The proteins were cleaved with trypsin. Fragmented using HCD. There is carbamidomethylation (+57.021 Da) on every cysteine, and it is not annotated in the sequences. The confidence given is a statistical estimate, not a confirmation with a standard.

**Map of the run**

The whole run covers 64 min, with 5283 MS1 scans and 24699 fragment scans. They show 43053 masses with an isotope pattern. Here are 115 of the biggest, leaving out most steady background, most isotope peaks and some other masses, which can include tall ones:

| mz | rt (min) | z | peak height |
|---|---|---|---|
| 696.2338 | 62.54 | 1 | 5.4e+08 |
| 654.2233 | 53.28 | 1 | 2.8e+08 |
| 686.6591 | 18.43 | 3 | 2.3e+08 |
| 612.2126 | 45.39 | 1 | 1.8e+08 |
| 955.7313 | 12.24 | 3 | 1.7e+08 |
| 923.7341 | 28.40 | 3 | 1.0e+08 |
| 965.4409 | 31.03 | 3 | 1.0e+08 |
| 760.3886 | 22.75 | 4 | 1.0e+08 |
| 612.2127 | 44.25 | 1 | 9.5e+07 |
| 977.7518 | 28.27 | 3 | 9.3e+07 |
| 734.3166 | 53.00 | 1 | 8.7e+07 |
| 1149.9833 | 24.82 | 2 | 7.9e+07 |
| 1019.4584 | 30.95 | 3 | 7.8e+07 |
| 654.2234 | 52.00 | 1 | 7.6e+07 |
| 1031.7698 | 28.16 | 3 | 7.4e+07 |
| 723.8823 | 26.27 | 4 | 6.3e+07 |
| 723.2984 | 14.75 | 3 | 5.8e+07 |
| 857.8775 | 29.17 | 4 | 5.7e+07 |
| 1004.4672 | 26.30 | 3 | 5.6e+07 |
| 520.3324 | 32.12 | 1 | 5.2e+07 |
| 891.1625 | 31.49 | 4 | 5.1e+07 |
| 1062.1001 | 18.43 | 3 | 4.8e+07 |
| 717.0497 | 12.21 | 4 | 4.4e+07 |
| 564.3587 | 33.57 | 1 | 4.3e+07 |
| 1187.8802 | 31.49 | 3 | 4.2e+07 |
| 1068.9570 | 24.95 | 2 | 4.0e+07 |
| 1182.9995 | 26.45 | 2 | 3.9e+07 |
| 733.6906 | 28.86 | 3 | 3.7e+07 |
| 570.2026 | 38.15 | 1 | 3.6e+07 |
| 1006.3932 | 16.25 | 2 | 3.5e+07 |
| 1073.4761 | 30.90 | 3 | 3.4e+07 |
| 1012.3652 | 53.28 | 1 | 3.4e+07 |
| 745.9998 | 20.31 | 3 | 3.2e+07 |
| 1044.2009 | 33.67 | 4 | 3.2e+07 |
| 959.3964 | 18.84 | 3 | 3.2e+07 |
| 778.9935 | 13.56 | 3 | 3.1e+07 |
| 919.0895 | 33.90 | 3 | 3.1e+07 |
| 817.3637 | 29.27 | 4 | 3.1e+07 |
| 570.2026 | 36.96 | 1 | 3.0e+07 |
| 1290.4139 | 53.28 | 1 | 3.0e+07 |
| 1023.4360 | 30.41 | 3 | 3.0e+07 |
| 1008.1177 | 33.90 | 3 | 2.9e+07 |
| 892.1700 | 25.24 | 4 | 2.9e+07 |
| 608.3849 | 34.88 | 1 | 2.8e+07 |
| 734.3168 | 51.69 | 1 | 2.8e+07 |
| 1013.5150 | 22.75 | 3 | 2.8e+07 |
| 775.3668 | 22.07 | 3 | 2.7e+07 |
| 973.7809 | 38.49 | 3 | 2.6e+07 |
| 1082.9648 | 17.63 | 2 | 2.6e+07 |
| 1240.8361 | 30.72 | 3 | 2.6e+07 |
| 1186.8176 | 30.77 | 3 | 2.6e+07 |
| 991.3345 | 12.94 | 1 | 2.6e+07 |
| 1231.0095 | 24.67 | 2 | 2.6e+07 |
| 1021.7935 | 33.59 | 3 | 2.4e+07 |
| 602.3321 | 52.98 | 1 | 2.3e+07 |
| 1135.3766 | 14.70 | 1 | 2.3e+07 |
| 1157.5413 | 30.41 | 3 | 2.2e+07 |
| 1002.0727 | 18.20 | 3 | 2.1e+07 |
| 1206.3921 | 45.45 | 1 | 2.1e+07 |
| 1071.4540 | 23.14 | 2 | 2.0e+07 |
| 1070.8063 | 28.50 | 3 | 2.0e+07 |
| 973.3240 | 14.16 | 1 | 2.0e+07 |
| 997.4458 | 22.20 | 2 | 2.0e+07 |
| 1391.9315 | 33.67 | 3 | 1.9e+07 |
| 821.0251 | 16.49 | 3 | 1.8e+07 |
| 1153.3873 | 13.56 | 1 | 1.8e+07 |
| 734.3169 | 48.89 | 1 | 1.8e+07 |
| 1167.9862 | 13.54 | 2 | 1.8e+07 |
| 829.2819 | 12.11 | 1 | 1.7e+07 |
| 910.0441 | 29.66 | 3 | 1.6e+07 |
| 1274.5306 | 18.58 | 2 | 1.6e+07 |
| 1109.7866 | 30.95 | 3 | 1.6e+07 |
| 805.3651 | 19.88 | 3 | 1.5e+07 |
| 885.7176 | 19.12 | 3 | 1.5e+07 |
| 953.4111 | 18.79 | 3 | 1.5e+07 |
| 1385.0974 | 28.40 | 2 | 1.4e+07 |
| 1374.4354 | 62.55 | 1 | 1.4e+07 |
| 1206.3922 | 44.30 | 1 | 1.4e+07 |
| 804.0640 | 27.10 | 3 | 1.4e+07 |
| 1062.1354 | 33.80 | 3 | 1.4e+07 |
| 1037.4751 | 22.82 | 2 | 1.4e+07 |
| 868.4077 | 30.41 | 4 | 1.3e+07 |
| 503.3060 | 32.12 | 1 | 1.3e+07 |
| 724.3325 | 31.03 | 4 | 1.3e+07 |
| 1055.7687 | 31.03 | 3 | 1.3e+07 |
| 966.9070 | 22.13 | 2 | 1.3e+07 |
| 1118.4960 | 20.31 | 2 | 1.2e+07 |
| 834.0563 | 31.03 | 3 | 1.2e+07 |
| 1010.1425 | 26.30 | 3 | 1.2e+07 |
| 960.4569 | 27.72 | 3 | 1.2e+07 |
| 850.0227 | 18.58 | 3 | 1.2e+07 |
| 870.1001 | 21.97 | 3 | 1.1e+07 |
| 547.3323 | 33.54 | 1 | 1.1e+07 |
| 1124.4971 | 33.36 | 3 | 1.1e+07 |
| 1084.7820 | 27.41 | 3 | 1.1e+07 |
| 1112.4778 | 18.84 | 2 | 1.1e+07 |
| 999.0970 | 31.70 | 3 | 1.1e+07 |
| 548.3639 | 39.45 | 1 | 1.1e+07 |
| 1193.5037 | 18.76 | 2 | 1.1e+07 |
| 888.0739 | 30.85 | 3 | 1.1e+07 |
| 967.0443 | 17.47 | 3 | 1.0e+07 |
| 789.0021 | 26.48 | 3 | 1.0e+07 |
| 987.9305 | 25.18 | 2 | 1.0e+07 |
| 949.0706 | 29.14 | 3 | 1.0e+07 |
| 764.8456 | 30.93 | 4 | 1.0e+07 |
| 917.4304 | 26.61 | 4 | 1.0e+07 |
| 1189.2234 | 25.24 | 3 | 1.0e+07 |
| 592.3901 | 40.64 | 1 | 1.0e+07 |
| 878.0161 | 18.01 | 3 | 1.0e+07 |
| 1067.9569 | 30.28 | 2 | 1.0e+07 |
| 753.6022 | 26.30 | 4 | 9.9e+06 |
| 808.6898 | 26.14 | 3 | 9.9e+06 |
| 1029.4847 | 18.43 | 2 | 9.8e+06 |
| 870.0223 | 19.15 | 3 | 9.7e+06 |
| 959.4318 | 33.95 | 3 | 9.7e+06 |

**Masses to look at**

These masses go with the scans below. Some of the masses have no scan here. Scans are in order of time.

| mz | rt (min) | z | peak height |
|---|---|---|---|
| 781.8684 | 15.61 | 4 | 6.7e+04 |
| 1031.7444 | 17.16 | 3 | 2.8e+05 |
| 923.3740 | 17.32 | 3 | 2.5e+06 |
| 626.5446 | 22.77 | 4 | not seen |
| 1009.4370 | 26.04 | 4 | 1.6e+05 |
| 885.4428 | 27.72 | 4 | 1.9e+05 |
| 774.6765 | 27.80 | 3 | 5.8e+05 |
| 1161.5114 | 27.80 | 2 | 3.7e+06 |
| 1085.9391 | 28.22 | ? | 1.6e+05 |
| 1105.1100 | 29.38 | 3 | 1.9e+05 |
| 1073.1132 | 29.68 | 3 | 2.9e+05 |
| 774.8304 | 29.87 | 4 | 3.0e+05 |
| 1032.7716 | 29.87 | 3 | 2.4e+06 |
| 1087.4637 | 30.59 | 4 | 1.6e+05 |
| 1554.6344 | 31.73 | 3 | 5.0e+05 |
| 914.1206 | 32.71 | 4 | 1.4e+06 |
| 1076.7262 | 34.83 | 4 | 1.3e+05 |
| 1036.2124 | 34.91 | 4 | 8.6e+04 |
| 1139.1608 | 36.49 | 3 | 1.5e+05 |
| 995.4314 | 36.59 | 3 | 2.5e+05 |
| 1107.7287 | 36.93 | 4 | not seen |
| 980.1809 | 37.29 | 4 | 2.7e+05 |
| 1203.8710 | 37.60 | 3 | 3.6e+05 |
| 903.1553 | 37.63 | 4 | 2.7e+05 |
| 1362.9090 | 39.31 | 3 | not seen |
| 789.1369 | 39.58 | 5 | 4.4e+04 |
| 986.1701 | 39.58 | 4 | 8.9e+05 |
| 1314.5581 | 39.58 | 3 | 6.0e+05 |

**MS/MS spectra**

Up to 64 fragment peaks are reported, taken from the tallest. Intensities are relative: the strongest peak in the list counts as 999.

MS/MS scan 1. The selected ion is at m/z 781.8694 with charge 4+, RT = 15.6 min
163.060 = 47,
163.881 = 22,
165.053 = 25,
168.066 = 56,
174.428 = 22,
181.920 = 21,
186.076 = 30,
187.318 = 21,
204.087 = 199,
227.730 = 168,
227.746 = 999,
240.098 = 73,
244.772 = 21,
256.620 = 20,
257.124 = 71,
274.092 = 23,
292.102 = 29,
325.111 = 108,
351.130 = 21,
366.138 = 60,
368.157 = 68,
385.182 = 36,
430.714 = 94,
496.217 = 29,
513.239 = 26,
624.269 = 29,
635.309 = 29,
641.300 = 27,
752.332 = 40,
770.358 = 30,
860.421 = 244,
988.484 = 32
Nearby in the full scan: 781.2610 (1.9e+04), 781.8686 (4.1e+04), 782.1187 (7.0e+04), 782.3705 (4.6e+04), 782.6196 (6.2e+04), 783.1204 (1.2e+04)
Sequences that fit:
1. QQQQQQQQQQQQQSQQQQPQSSQGTR 0.90
Explained peaks: b2-NH3 240.098, b2 257.124, b3-NH3 368.157, b3 385.182, y8²⁺ 430.714, b4-NH3 496.217, b4 513.239, b5-NH3 624.269, y6 635.309, b5 641.300, b6-NH3 752.332, y8 860.421, y9 988.484

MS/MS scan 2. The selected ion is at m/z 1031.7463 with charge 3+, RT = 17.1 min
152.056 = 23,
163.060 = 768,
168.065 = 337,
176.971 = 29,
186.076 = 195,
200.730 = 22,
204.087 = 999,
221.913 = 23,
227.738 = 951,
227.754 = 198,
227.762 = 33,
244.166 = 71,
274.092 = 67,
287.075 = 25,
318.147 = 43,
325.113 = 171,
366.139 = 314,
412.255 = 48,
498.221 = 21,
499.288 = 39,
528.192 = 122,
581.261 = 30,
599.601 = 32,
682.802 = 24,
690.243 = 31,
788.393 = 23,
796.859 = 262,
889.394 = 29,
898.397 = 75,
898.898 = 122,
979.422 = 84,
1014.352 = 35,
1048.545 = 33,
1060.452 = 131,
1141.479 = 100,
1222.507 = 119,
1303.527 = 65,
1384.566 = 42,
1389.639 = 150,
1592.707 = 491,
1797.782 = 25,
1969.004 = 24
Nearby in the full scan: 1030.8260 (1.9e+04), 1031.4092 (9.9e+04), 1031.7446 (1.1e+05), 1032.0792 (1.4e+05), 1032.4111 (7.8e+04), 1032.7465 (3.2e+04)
Sequences that fit:
1. VETGEN[Glycan:HexNAc2Hex8]CTSPAPK picked at isotope +1 0.90
Explained peaks: HexNAc-2H2O oxonium 168.065, HexNAc-H2O oxonium 186.076, HexNAc oxonium 204.087, y2 244.166, HexHexNAc oxonium 366.139, y4 412.255, b5-H2O 498.221, y5 499.288, Hex2HexNAc oxonium 528.192, y11²⁺ 581.261, Y1²⁺ 796.859, Y2²⁺ 898.397, Y2²⁺ isotope 898.898, Y3²⁺ 979.422, y10 1060.452, Y5²⁺ 1141.479, Y0 1389.639, Y1 1592.707

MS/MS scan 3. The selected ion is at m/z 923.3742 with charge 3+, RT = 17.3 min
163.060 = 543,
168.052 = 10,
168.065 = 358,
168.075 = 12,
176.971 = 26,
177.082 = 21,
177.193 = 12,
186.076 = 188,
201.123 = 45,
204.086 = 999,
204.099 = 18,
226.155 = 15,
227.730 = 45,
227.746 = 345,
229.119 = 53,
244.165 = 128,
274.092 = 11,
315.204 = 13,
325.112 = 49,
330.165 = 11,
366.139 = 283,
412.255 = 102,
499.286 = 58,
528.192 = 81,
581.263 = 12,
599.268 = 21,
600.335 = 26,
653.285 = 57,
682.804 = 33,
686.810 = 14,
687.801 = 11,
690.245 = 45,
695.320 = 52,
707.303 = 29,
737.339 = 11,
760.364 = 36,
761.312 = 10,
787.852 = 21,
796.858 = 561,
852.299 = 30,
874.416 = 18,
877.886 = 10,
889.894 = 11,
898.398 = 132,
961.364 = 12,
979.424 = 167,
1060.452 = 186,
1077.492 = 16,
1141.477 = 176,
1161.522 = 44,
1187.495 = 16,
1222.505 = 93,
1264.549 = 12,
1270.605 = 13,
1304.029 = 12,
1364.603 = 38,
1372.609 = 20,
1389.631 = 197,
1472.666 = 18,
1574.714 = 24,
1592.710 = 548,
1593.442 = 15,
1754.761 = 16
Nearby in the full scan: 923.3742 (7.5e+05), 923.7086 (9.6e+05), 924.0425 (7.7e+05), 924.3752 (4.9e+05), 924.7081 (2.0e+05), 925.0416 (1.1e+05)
Sequences that fit:
1. VETGEN[Glycan:HexNAc2Hex6]CTSPAPK 0.90
Explained peaks: HexNAc-2H2O oxonium 168.065, HexNAc-H2O oxonium 186.076, a2 201.123, HexNAc oxonium 204.086, y2-H2O 226.155, b2 229.119, y2 244.165, y3 315.204, b3 330.165, HexHexNAc oxonium 366.139, y4 412.255, y5 499.286, Hex2HexNAc oxonium 528.192, y11²⁺ 581.263, Y2³⁺ 599.268, y6 600.335, Y3³⁺ 653.285, Y0²⁺ 695.320, Y4³⁺ 707.303, y7 760.364, Y5³⁺ 761.312, Y1²⁺ 796.858, y8 874.416, Y2²⁺ 898.398, b9-NH3 961.364, Y3²⁺ 979.424, Y5²⁺ 1141.477, y11 1161.522, Y0 1389.631, Y1 1592.710

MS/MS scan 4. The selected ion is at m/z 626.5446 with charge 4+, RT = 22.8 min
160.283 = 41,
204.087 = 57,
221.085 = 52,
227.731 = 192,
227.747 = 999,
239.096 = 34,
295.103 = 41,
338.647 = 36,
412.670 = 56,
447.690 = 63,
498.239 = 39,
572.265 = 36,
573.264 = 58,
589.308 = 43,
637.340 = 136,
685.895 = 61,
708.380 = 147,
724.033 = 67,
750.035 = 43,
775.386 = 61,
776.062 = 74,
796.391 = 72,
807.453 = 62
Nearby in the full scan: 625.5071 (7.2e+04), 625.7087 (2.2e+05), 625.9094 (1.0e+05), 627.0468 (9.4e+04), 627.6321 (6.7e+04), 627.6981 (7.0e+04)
Sequences that fit:
1. HGEASSANSAGGPTSDAGAAVAPNPGPR 0.60
Explained peaks: b9-NH3²⁺ 412.670, b10-H2O²⁺ 447.690, y6 637.340, y7 708.380, y18²⁺ 796.391, y8 807.453

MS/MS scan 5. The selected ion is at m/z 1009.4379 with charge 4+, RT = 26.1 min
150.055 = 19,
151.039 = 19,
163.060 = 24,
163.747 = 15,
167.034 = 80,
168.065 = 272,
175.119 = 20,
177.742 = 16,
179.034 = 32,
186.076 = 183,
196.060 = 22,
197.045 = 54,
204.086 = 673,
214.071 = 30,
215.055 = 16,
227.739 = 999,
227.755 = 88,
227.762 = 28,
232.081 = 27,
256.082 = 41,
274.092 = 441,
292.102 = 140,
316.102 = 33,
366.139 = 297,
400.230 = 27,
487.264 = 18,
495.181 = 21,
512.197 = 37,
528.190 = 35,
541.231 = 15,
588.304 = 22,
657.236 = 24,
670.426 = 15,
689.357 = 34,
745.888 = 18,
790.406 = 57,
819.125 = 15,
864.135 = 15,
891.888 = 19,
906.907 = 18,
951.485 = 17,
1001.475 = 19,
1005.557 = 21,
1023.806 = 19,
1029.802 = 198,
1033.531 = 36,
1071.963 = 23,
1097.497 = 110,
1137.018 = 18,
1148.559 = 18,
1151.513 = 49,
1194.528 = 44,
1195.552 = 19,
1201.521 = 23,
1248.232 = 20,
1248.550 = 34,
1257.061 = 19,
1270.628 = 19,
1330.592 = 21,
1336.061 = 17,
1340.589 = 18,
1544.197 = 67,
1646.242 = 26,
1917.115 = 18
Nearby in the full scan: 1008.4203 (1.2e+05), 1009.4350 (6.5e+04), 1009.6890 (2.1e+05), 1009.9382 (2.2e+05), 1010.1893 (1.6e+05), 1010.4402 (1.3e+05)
Sequences that fit: not identified

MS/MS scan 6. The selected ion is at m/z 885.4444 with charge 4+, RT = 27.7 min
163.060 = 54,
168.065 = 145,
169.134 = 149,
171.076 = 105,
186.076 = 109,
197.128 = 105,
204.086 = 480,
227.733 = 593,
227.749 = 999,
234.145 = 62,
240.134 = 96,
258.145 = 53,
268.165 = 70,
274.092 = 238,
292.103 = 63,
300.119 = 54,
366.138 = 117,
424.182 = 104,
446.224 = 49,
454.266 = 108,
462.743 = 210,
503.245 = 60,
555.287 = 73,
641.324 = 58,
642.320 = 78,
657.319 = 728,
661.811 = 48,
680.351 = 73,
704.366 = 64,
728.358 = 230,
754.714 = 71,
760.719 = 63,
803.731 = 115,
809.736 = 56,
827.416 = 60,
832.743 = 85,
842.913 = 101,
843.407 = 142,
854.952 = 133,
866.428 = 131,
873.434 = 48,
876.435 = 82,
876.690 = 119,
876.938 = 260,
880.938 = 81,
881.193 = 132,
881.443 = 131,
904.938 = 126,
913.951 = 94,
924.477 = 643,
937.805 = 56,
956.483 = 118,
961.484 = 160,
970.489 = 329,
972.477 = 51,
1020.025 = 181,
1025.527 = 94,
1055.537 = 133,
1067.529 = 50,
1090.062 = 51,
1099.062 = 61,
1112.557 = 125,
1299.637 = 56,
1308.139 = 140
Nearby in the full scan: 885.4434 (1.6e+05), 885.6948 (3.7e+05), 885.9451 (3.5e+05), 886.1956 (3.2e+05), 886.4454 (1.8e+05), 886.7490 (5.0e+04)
Sequences that fit:
1. KEPVPAQTTDSRPSSSASLVASTESTPVAPGGPDSK 0.99
Explained peaks: int PV-CO 169.134, int PV 197.128, y2 234.145, b2-H2O 240.134, b2 258.145, int VPA 268.165, int PDS 300.119, int PGGPD 424.182, y4 446.224, b4 454.266, y10²⁺ 462.743, y5 503.245, y7 657.319, b20³⁺ 680.351, b13²⁺ 704.366, y8 728.358, b24³⁺ 809.736, precursor-H2O⁴⁺ 880.938, precursor-NH3⁴⁺ 881.193, precursor-NH3⁴⁺ isotope 881.443, b18-H2O²⁺ 904.938, b18²⁺ 913.951, y10 924.477, b28³⁺ 937.805, b29³⁺ 961.484, b19²⁺ 970.489, b20²⁺ 1020.025, y11 1025.527, b21²⁺ 1055.537, b10 1067.529, b22-H2O²⁺ 1090.062, b22²⁺ 1099.062, y12 1112.557, b26-NH3²⁺ 1299.637, b26²⁺ 1308.139

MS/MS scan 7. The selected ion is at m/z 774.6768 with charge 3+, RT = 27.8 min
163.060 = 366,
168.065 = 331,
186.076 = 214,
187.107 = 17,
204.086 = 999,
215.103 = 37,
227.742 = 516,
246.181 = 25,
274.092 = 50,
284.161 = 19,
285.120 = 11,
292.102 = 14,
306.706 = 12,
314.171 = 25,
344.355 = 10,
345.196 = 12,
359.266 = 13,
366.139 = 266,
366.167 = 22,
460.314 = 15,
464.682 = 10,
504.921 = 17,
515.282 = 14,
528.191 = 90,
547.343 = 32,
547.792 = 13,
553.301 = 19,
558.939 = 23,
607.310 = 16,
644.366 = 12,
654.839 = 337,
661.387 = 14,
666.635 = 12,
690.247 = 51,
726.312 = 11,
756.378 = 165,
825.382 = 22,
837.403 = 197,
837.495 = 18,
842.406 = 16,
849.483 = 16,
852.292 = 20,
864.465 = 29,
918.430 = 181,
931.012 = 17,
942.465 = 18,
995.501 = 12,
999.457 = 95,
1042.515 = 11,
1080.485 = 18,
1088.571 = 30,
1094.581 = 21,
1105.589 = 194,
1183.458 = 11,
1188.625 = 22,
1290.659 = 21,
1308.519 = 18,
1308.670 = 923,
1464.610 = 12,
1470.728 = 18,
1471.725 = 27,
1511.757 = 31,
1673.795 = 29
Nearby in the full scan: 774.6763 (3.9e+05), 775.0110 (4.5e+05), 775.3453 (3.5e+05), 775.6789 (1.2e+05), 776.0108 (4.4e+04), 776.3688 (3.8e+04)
Sequences that fit:
1. VDVM[Oxidation]NSTLVK with an N-glycan of about 1200 Da, composition not settled 0.90
Explained peaks: HexNAc-2H2O oxonium 168.065, HexNAc-H2O oxonium 186.076, a2 187.107, HexNAc oxonium 204.086, b2 215.103, y2 246.181, b3 314.171, y3 359.266, HexHexNAc oxonium 366.139, y4 460.314, Hex2HexNAc oxonium 528.191, y5 547.343, y6-NH3 644.366, y6 661.387, Y2+Fuc²⁺ 837.403, Y1+Fuc 1470.728, Y1+Fuc isotope 1471.725, Y2+Fuc 1673.795

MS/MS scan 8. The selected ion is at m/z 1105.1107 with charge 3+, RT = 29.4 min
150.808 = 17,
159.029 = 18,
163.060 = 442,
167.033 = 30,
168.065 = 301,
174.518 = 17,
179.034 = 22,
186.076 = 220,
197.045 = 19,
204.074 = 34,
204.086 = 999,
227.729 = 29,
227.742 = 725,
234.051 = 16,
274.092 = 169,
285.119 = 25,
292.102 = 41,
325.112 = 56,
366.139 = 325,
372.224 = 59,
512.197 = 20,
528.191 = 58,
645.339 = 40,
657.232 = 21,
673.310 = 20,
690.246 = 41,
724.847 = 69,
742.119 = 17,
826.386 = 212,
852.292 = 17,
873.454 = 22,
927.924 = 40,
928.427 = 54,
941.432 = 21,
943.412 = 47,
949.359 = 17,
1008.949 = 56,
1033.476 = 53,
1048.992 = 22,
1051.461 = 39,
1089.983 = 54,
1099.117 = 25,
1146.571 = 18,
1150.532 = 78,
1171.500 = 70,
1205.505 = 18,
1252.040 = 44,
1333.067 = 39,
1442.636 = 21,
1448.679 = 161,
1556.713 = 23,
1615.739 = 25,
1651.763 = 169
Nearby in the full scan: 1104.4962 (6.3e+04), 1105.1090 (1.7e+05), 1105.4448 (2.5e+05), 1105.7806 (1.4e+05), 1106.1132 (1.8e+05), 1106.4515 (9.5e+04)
Sequences that fit:
1. NSTLCDLCIGPAK plus an N-glycan near 1865 Da; its composition is open 0.90
Explained peaks: HexNAc-2H2O oxonium 168.065, HexNAc-H2O oxonium 186.076, HexNAc oxonium 204.086, b3-H2O 285.119, HexHexNAc oxonium 366.139, y4 372.224, Hex2HexNAc oxonium 528.191, y6 645.339, Y0²⁺ 724.847, Y1²⁺ 826.386, y8 873.454, Y2²⁺ 927.924, Y2²⁺ isotope 928.427, Y3²⁺ 1008.949, y9 1033.476, Y4²⁺ 1089.983, y10 1146.571, Y0 1448.679, Y1 1651.763

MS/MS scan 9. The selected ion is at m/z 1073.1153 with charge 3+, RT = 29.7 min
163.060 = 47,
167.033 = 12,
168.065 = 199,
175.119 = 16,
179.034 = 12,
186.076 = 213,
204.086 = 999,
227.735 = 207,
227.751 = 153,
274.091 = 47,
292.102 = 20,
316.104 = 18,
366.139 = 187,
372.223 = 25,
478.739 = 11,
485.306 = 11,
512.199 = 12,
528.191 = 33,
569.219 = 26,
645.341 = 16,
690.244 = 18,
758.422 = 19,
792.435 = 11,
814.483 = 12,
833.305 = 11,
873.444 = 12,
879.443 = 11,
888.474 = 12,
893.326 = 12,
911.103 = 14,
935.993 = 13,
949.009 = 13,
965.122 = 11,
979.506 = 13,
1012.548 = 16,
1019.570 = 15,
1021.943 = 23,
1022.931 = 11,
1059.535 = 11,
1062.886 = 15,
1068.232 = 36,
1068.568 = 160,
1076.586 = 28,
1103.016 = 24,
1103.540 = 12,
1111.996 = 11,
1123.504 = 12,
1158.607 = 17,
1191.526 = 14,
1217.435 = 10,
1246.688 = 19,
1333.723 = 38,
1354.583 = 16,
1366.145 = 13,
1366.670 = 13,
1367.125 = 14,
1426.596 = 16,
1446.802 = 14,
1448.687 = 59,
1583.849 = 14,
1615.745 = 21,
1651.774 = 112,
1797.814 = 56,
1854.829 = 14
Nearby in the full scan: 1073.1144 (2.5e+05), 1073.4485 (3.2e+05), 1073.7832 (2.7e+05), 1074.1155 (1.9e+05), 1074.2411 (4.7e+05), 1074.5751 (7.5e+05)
Sequences that fit:
1. NSTLCDLCIGPAK carrying about 1769 Da of N-glycan of unsettled composition 0.90
Explained peaks: HexNAc-2H2O oxonium 168.065, HexNAc-H2O oxonium 186.076, HexNAc oxonium 204.086, HexHexNAc oxonium 366.139, y4 372.223, y5 485.306, HexHexNAcFuc oxonium 512.199, Hex2HexNAc oxonium 528.191, y6 645.341, y7 758.422, y8 873.444, Y0 1448.687, Y1 1651.774, Y1+Fuc 1797.814, Y2 1854.829

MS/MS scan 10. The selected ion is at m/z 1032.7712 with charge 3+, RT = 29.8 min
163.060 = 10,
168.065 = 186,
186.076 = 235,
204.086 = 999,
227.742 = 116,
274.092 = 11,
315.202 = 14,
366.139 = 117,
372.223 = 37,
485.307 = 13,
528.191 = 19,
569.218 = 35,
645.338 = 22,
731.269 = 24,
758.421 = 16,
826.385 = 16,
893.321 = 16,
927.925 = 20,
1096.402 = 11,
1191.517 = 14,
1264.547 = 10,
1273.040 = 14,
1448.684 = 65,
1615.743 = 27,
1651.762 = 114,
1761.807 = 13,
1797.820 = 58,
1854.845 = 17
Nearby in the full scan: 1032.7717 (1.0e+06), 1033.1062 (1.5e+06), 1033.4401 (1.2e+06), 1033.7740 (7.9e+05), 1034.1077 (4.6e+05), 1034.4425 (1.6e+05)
Sequences that fit:
1. N[Glycan:HexNAc5Hex3Fuc1]STLCDLCIGPAK 0.90
Explained peaks: HexNAc-2H2O oxonium 168.065, HexNAc-H2O oxonium 186.076, HexNAc oxonium 204.086, y3 315.202, HexHexNAc oxonium 366.139, y4 372.223, y5 485.307, Hex2HexNAc oxonium 528.191, y6 645.338, y7 758.421, Y1²⁺ 826.385, Y2²⁺ 927.925, Y0 1448.684, Y1 1651.762, Y1+Fuc 1797.820, Y2 1854.845

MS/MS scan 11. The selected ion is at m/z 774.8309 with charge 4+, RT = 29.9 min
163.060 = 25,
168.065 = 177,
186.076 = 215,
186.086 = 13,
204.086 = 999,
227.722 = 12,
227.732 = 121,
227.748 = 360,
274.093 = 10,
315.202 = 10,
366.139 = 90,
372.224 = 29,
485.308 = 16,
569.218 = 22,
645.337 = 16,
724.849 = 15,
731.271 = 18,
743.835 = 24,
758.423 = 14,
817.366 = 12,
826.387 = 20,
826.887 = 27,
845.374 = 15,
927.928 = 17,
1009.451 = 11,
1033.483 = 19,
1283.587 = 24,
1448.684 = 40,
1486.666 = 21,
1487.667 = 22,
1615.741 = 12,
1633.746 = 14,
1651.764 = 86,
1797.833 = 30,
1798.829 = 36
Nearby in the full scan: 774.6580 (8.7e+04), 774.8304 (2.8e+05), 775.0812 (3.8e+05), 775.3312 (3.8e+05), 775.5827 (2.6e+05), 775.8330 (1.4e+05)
Sequences that fit:
1. N[Glycan:HexNAc5Hex3Fuc1]STLCDLCIGPAK 0.90
Explained peaks: HexNAc-2H2O oxonium 168.065, HexNAc-H2O oxonium 186.076, HexNAc oxonium 204.086, y3 315.202, HexHexNAc oxonium 366.139, y4 372.224, y5 485.308, y6 645.337, Y0²⁺ 724.849, y7 758.423, Y1²⁺ 826.387, Y1²⁺ isotope 826.887, Y2²⁺ 927.928, y9 1033.483, Y0 1448.684, Y1 1651.764, Y1+Fuc 1797.833, Y1+Fuc isotope 1798.829

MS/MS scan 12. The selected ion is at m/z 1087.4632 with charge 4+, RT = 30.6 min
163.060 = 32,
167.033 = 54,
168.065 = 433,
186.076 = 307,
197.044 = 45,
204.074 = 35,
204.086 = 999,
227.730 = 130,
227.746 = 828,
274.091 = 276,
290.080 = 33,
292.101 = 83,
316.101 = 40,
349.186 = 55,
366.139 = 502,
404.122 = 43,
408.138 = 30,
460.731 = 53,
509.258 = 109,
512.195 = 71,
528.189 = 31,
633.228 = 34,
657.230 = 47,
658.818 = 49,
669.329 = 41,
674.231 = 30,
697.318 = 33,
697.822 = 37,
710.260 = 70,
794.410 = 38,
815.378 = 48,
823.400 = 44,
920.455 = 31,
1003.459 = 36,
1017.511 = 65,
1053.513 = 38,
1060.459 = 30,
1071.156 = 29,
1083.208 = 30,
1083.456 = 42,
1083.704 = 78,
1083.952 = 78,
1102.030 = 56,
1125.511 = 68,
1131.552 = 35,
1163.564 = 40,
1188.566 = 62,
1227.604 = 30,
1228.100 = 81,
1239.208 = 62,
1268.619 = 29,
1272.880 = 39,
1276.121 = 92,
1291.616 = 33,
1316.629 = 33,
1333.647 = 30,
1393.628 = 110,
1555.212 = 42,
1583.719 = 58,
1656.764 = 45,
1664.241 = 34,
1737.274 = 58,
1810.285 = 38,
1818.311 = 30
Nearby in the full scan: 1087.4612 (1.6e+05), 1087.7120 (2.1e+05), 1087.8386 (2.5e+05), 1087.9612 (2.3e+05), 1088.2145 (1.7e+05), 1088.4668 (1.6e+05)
Sequences that fit:
1. CENQTTCNEATQSSCSQLKDPYDVHPGDQSDSNASFLR 0.60
Explained peaks: b2 290.080, b3 404.122, b5 633.228, y13²⁺ 697.318, y13²⁺ isotope 697.822, y7 794.410, y15²⁺ 815.378, y19²⁺ 1060.459, precursor-NH3⁴⁺ 1083.208, precursor-NH3⁴⁺ isotope 1083.456, precursor-NH3⁴⁺ 2nd isotope 1083.704, precursor-NH3⁴⁺ 3rd isotope 1083.952, y13 1393.628

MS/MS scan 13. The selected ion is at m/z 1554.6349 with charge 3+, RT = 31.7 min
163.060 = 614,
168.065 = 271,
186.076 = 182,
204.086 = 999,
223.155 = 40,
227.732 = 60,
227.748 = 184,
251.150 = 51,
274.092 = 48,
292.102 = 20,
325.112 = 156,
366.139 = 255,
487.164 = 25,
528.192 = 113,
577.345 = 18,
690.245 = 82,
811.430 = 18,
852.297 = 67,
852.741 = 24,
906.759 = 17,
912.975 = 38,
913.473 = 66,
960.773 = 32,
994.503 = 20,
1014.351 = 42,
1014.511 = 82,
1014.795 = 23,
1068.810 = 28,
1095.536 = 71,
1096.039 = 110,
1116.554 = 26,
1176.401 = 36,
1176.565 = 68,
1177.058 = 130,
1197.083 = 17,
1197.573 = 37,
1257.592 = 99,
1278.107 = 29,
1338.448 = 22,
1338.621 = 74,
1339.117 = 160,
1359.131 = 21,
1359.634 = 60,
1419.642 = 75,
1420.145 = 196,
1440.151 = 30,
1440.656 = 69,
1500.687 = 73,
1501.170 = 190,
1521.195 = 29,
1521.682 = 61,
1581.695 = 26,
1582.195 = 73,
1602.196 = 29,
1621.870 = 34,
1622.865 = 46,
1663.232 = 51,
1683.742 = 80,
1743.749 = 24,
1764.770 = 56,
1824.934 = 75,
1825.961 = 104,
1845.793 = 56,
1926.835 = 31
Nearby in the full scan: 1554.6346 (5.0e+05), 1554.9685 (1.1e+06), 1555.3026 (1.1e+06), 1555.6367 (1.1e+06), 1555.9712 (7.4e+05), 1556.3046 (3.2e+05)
Sequences that fit: not identified

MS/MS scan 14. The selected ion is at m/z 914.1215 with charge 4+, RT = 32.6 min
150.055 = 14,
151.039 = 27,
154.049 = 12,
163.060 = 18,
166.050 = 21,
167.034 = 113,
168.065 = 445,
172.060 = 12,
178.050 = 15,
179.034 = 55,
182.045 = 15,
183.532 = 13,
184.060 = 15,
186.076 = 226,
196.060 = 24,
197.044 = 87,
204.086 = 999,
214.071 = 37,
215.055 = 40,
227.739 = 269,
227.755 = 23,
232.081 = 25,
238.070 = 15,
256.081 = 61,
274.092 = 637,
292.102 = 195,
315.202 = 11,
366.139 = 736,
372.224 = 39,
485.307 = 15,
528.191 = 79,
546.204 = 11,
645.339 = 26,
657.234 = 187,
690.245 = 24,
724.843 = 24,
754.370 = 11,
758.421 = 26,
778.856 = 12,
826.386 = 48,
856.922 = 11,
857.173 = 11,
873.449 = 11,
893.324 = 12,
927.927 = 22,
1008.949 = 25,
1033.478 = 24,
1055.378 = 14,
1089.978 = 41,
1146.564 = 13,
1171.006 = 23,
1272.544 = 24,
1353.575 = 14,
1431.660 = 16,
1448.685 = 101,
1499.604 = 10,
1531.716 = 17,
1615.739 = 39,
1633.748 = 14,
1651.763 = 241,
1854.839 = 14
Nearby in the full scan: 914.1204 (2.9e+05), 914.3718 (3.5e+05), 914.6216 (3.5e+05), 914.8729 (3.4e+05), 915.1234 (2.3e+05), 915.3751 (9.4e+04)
Sequences that fit:
1. N[Glycan:HexNAc4Hex5NeuAc2]STLCDLCIGPAK 0.90
Explained peaks: HexNAc-2H2O oxonium 168.065, HexNAc-H2O oxonium 186.076, HexNAc oxonium 204.086, NeuAc-H2O oxonium 274.092, NeuAc oxonium 292.102, y3 315.202, HexHexNAc oxonium 366.139, y4 372.224, y5 485.307, Hex2HexNAc oxonium 528.191, y6 645.339, HexHexNAcNeuAc oxonium 657.234, Y0²⁺ 724.843, y7 758.421, Y1²⁺ 826.386, y8 873.449, Y2²⁺ 927.927, Y3²⁺ 1008.949, y9 1033.478, Y4²⁺ 1089.978, y10 1146.564, Y5²⁺ 1171.006, Y0 1448.685, Y1 1651.763, Y2 1854.839

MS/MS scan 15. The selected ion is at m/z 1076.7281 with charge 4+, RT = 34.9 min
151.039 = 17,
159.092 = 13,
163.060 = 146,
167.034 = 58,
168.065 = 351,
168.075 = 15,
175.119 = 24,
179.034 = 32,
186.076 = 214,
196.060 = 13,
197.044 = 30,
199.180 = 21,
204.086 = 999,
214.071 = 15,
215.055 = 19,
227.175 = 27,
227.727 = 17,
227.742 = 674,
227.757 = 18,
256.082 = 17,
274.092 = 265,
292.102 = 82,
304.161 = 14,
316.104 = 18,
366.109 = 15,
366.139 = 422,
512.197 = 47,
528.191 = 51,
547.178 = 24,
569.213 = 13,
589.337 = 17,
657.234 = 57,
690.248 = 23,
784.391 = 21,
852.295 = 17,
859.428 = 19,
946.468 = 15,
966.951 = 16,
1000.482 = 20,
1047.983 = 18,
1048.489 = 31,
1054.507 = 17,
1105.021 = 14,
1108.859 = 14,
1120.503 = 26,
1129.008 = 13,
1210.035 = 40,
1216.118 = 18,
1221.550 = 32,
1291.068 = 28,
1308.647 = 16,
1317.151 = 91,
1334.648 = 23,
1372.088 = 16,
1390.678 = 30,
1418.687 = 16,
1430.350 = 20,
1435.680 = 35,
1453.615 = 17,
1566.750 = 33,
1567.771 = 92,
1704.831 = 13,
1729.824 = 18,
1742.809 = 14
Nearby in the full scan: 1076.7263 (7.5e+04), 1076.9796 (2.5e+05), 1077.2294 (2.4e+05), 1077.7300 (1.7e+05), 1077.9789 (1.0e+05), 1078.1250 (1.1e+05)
Sequences that fit:
1. IIISPEENVTLTCTAENQLER plus an N-glycan near 1874 Da; its composition is open 0.90
Explained peaks: HexNAc-2H2O oxonium 168.065, y1 175.119, HexNAc-H2O oxonium 186.076, a2 199.180, HexNAc oxonium 204.086, b2 227.175, y2 304.161, HexHexNAc oxonium 366.139, HexHexNAcFuc oxonium 512.197, Hex2HexNAc oxonium 528.191, y7 859.428, y9 1120.503, y10 1221.550, Y1²⁺ 1317.151, y11 1334.648, Y2²⁺ 1418.687, y12 1435.680

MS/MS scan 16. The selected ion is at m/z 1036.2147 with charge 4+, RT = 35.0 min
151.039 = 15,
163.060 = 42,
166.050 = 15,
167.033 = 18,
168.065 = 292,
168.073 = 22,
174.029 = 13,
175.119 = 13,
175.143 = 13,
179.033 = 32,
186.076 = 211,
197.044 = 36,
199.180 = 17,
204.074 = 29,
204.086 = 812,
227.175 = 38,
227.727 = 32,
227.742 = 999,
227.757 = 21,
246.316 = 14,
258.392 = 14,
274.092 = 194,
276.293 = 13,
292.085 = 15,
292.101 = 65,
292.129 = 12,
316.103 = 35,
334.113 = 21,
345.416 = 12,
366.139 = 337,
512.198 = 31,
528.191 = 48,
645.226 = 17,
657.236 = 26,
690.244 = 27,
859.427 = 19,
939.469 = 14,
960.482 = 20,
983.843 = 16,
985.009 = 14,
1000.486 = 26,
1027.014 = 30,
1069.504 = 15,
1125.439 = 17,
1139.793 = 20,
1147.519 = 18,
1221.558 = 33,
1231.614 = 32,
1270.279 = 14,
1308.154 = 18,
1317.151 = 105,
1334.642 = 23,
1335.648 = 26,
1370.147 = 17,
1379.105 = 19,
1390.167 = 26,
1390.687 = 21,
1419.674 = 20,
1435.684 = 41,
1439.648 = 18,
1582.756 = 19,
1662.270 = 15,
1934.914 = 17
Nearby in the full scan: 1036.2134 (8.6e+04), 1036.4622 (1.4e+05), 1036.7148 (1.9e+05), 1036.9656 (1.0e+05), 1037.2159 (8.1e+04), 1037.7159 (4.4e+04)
Sequences that fit: no peptide assigned

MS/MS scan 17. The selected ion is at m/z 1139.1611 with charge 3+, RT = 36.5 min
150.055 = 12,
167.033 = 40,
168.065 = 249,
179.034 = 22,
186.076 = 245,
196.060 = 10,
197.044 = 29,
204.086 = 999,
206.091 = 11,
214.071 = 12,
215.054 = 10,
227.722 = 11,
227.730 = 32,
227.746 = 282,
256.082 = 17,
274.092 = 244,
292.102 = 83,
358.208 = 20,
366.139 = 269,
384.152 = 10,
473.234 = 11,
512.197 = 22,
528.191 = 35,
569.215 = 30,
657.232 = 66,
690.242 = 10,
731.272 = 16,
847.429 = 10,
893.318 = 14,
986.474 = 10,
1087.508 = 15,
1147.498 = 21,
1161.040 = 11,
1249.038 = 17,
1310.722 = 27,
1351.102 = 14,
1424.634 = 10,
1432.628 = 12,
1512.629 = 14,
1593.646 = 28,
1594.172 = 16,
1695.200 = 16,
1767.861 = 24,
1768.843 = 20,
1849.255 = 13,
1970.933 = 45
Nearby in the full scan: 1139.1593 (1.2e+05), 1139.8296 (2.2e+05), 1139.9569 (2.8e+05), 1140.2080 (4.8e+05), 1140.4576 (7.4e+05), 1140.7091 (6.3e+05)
Sequences that fit:
1. NSTFGSVEVFNLDPNK carrying about 1648 Da of N-glycan of unsettled composition 0.90
Explained peaks: HexNAc-2H2O oxonium 168.065, HexNAc-H2O oxonium 186.076, HexNAc oxonium 204.086, y3 358.208, HexHexNAc oxonium 366.139, y4 473.234, HexHexNAcFuc oxonium 512.197, Hex2HexNAc oxonium 528.191, y7 847.429, Y2²⁺ 1087.508, Y0 1767.861, Y1 1970.933

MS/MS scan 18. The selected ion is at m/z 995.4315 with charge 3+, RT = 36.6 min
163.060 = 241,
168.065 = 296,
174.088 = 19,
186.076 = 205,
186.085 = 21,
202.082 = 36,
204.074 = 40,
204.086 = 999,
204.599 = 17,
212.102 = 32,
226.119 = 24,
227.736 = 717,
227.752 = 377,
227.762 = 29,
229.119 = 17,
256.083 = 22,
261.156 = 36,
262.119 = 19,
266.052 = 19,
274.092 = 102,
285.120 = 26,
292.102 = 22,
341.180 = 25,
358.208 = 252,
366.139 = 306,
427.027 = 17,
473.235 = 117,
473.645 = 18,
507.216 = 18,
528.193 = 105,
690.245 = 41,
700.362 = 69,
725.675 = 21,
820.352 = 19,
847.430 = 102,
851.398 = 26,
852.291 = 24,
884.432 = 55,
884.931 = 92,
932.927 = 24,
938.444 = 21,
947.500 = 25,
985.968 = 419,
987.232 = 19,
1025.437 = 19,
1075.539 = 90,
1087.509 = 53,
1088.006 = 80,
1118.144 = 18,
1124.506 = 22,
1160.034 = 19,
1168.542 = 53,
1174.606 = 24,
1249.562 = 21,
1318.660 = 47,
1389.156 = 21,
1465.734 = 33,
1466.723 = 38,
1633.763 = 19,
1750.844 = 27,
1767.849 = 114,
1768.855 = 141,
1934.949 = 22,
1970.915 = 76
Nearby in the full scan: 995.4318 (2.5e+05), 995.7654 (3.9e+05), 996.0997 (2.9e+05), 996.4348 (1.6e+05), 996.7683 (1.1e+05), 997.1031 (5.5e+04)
Sequences that fit:
1. NSTFGSVEVFNLDPNK plus an N-glycan near 1216 Da; its composition is open 0.90
Explained peaks: HexNAc-2H2O oxonium 168.065, a2 174.088, HexNAc-H2O oxonium 186.076, b2 202.082, HexNAc oxonium 204.086, int PN 212.102, int VE 229.119, y2 261.156, int FN 262.119, b3-H2O 285.120, y3-NH3 341.180, y3 358.208, HexHexNAc oxonium 366.139, y4 473.235, b5 507.216, Hex2HexNAc oxonium 528.193, y6 700.362, y7 847.430, Y0²⁺ 884.432, Y0²⁺ isotope 884.931, Y1²⁺ 985.968, y9 1075.539, Y2²⁺ 1087.509, Y2²⁺ isotope 1088.006, Y3²⁺ 1168.542, y10 1174.606, Y4²⁺ 1249.562, y12 1318.660, y13 1465.734, Y0 1767.849, Y0 isotope 1768.855, Y1 1970.915

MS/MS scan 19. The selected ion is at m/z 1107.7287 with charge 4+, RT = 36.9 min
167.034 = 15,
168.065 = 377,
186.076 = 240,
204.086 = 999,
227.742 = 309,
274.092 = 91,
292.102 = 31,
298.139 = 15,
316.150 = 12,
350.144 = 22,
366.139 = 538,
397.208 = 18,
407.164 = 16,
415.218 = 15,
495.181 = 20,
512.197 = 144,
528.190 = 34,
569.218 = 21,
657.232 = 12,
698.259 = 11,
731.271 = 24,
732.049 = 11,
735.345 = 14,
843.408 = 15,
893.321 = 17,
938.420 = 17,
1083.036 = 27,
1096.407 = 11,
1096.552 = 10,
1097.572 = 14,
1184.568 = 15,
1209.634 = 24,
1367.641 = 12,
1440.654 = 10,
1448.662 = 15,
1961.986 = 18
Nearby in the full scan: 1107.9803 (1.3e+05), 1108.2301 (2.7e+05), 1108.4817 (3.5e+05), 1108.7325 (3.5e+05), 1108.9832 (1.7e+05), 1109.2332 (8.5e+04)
Sequences that fit:
1. DVTVIEGEVATISCQVN[Glycan:HexNAc6Hex5Fuc1NeuAc1]K 0.90
Explained peaks: HexNAc-2H2O oxonium 168.065, HexNAc-H2O oxonium 186.076, HexNAc oxonium 204.086, NeuAc-H2O oxonium 274.092, NeuAc oxonium 292.102, b3-H2O 298.139, b3 316.150, HexHexNAc oxonium 366.139, b4-H2O 397.208, b4 415.218, HexHexNAcFuc oxonium 512.197, Hex2HexNAc oxonium 528.190, HexHexNAcNeuAc oxonium 657.232, y6 735.345, b8 843.408, Y1²⁺ 1083.036, b11-H2O 1096.552, Y2²⁺ 1184.568, b12-H2O 1209.634, Y0 1961.986

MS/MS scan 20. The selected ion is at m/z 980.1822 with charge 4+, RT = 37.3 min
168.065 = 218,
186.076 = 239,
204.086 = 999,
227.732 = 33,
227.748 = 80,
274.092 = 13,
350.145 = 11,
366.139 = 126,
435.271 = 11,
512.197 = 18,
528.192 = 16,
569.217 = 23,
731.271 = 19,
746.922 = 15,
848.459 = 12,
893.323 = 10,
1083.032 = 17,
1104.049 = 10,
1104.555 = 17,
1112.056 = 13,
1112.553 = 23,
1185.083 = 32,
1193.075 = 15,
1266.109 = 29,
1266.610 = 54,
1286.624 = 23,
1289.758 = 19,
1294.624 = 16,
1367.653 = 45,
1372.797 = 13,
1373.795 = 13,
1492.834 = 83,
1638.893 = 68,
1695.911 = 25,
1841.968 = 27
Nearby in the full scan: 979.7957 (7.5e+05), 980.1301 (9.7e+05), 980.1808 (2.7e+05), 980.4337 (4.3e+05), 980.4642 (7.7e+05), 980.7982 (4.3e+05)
Sequences that fit: no reliable match

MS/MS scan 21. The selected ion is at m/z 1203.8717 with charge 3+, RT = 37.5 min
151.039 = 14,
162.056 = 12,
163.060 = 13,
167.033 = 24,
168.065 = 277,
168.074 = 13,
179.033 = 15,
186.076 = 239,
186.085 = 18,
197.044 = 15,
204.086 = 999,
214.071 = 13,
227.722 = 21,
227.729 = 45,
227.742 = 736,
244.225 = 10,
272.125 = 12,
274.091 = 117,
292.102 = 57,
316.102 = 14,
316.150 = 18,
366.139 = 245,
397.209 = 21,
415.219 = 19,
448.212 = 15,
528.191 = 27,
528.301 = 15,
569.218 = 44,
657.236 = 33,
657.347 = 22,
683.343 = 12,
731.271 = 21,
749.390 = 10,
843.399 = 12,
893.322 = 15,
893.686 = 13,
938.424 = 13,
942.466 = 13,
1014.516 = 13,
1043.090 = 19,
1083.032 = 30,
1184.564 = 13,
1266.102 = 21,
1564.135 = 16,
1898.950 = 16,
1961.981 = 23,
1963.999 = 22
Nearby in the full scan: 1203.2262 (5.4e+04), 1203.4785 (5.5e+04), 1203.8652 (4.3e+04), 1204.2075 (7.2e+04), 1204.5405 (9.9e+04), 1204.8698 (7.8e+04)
Sequences that fit:
1. DVTVIEGEVATISCQVNK with an N-glycan of about 1648 Da, composition not settled 0.90
Explained peaks: HexNAc-2H2O oxonium 168.065, HexNAc-H2O oxonium 186.076, HexNAc oxonium 204.086, b3 316.150, HexHexNAc oxonium 366.139, b4-H2O 397.209, b4 415.219, Hex2HexNAc oxonium 528.191, b5 528.301, b6 657.347, b8 843.399, b9 942.466, Y1²⁺ 1083.032, Y2²⁺ 1184.564, Y0 1961.981

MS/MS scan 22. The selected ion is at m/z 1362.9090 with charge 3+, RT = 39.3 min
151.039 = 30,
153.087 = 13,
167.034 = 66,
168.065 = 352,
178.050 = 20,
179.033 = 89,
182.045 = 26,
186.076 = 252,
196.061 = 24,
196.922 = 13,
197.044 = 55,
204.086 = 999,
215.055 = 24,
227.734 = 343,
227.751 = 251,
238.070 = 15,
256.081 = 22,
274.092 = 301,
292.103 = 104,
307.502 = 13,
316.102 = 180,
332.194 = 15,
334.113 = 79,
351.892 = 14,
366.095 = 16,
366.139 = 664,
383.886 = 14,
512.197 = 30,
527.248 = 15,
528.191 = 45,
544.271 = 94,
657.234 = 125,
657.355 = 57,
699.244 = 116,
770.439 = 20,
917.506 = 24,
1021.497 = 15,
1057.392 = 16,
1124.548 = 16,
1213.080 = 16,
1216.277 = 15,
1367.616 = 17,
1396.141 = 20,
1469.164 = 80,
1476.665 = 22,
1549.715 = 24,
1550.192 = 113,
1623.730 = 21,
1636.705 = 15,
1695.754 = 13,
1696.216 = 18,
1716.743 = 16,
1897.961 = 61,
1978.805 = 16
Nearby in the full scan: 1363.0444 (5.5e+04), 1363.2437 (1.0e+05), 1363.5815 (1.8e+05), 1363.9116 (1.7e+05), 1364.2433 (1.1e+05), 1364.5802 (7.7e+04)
Sequences that fit:
1. YTGN[Glycan:HexNAc5Hex4Fuc1NeuAc2]ASALFILPDQGK 0.90
Explained peaks: HexNAc-2H2O oxonium 168.065, HexNAc-H2O oxonium 186.076, HexNAc oxonium 204.086, NeuAc-H2O oxonium 274.092, NeuAc oxonium 292.103, y3 332.194, HexHexNAc oxonium 366.139, HexHexNAcFuc oxonium 512.197, y5-NH3 527.248, Hex2HexNAc oxonium 528.191, y5 544.271, HexHexNAcNeuAc oxonium 657.234, y6 657.355, y7 770.439, y8 917.506, b10-NH3 1021.497, Y4²⁺ 1213.080, Y1 1897.961

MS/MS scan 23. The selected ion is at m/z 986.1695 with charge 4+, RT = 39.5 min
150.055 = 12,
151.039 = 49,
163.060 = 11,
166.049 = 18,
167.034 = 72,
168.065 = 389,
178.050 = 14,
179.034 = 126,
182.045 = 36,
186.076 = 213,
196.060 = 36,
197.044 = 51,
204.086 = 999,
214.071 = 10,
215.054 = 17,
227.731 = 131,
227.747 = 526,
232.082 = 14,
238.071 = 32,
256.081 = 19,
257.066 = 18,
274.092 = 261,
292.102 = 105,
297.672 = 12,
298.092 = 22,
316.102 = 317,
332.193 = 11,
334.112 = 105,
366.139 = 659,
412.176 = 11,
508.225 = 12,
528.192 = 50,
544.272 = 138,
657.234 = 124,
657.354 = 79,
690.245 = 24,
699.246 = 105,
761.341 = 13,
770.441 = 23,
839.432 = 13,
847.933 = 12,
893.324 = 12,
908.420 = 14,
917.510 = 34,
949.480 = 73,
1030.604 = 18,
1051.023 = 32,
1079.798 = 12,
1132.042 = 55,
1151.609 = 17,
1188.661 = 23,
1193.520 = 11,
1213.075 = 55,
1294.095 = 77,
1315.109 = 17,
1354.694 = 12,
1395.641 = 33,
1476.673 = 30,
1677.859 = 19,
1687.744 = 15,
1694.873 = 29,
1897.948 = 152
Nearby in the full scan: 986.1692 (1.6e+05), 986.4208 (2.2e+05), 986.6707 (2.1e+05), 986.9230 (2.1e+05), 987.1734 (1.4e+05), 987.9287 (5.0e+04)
Sequences that fit:
1. YTGN[Glycan:HexNAc5Hex4NeuAc2]ASALFILPDQGK picked at isotope +1 0.90
Explained peaks: HexNAc-2H2O oxonium 168.065, HexNAc-H2O oxonium 186.076, HexNAc oxonium 204.086, NeuAc-H2O oxonium 274.092, NeuAc oxonium 292.102, y3 332.193, HexHexNAc oxonium 366.139, Hex2HexNAc oxonium 528.192, y5 544.272, HexHexNAcNeuAc oxonium 657.234, y6 657.354, b8-NH3 761.341, y7 770.441, Y0²⁺ 847.933, b9-NH3 908.420, y8 917.510, Y1²⁺ 949.480, Y2²⁺ 1051.023, Y3²⁺ 1132.042, b11 1151.609, y11 1188.661, Y4²⁺ 1213.075, Y5²⁺ 1294.095, Y0 1694.873, Y1 1897.948

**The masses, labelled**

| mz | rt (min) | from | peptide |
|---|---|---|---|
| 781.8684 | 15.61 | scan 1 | QQQQQQQQQQQQQSQQQQPQSSQGTR |
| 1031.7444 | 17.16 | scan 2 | VETGEN[Glycan:HexNAc2Hex8]CTSPAPK picked at isotope +1 |
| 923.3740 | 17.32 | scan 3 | VETGEN[Glycan:HexNAc2Hex6]CTSPAPK |
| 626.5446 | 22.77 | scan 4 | HGEASSANSAGGPTSDAGAAVAPNPGPR (uncertain) |
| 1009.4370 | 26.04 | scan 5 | unknown |
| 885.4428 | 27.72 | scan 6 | KEPVPAQTTDSRPSSSASLVASTESTPVAPGGPDSK |
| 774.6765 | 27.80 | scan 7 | VDVM[Oxidation]NSTLVK with an N-glycan of about 1200 Da, composition not settled |
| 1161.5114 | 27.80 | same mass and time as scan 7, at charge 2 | VDVM[Oxidation]NSTLVK carrying about 1200 Da of N-glycan of unsettled composition |
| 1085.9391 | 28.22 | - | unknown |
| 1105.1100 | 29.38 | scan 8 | NSTLCDLCIGPAK with an N-glycan of about 1865 Da, composition not settled |
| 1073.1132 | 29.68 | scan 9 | NSTLCDLCIGPAK with an N-glycan of about 1769 Da, composition not settled |
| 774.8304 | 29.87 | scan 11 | N[Glycan:HexNAc5Hex3Fuc1]STLCDLCIGPAK |
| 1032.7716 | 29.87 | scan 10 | N[Glycan:HexNAc5Hex3Fuc1]STLCDLCIGPAK |
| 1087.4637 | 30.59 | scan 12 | CENQTTCNEATQSSCSQLKDPYDVHPGDQSDSNASFLR (uncertain) |
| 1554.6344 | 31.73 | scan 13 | unknown |
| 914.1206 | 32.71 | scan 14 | N[Glycan:HexNAc4Hex5NeuAc2]STLCDLCIGPAK |
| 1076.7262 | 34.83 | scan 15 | IIISPEENVTLTCTAENQLER, glycosylated (about 1874 Da of glycan, composition uncertain) |
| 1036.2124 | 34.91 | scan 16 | unknown |
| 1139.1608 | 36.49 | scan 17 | NSTFGSVEVFNLDPNK carrying about 1648 Da of N-glycan of unsettled composition |
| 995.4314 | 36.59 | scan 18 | NSTFGSVEVFNLDPNK, glycosylated (about 1216 Da of glycan, composition uncertain) |
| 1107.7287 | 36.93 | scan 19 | DVTVIEGEVATISCQVN[Glycan:HexNAc6Hex5Fuc1NeuAc1]K |
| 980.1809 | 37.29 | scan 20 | unknown |
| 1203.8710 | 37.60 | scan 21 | DVTVIEGEVATISCQVNK, glycosylated (about 1648 Da of glycan, composition uncertain) |
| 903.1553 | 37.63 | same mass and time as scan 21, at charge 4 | DVTVIEGEVATISCQVNK, glycosylated (about 1648 Da of glycan, composition uncertain) |
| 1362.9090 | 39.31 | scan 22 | YTGN[Glycan:HexNAc5Hex4Fuc1NeuAc2]ASALFILPDQGK |
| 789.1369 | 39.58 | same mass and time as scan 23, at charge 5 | YTGN[Glycan:HexNAc5Hex4NeuAc2]ASALFILPDQGK picked at isotope +1 |
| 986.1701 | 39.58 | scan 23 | YTGN[Glycan:HexNAc5Hex4NeuAc2]ASALFILPDQGK picked at isotope +1 |
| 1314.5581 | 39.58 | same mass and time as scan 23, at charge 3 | YTGN[Glycan:HexNAc5Hex4NeuAc2]ASALFILPDQGK picked at isotope +1 |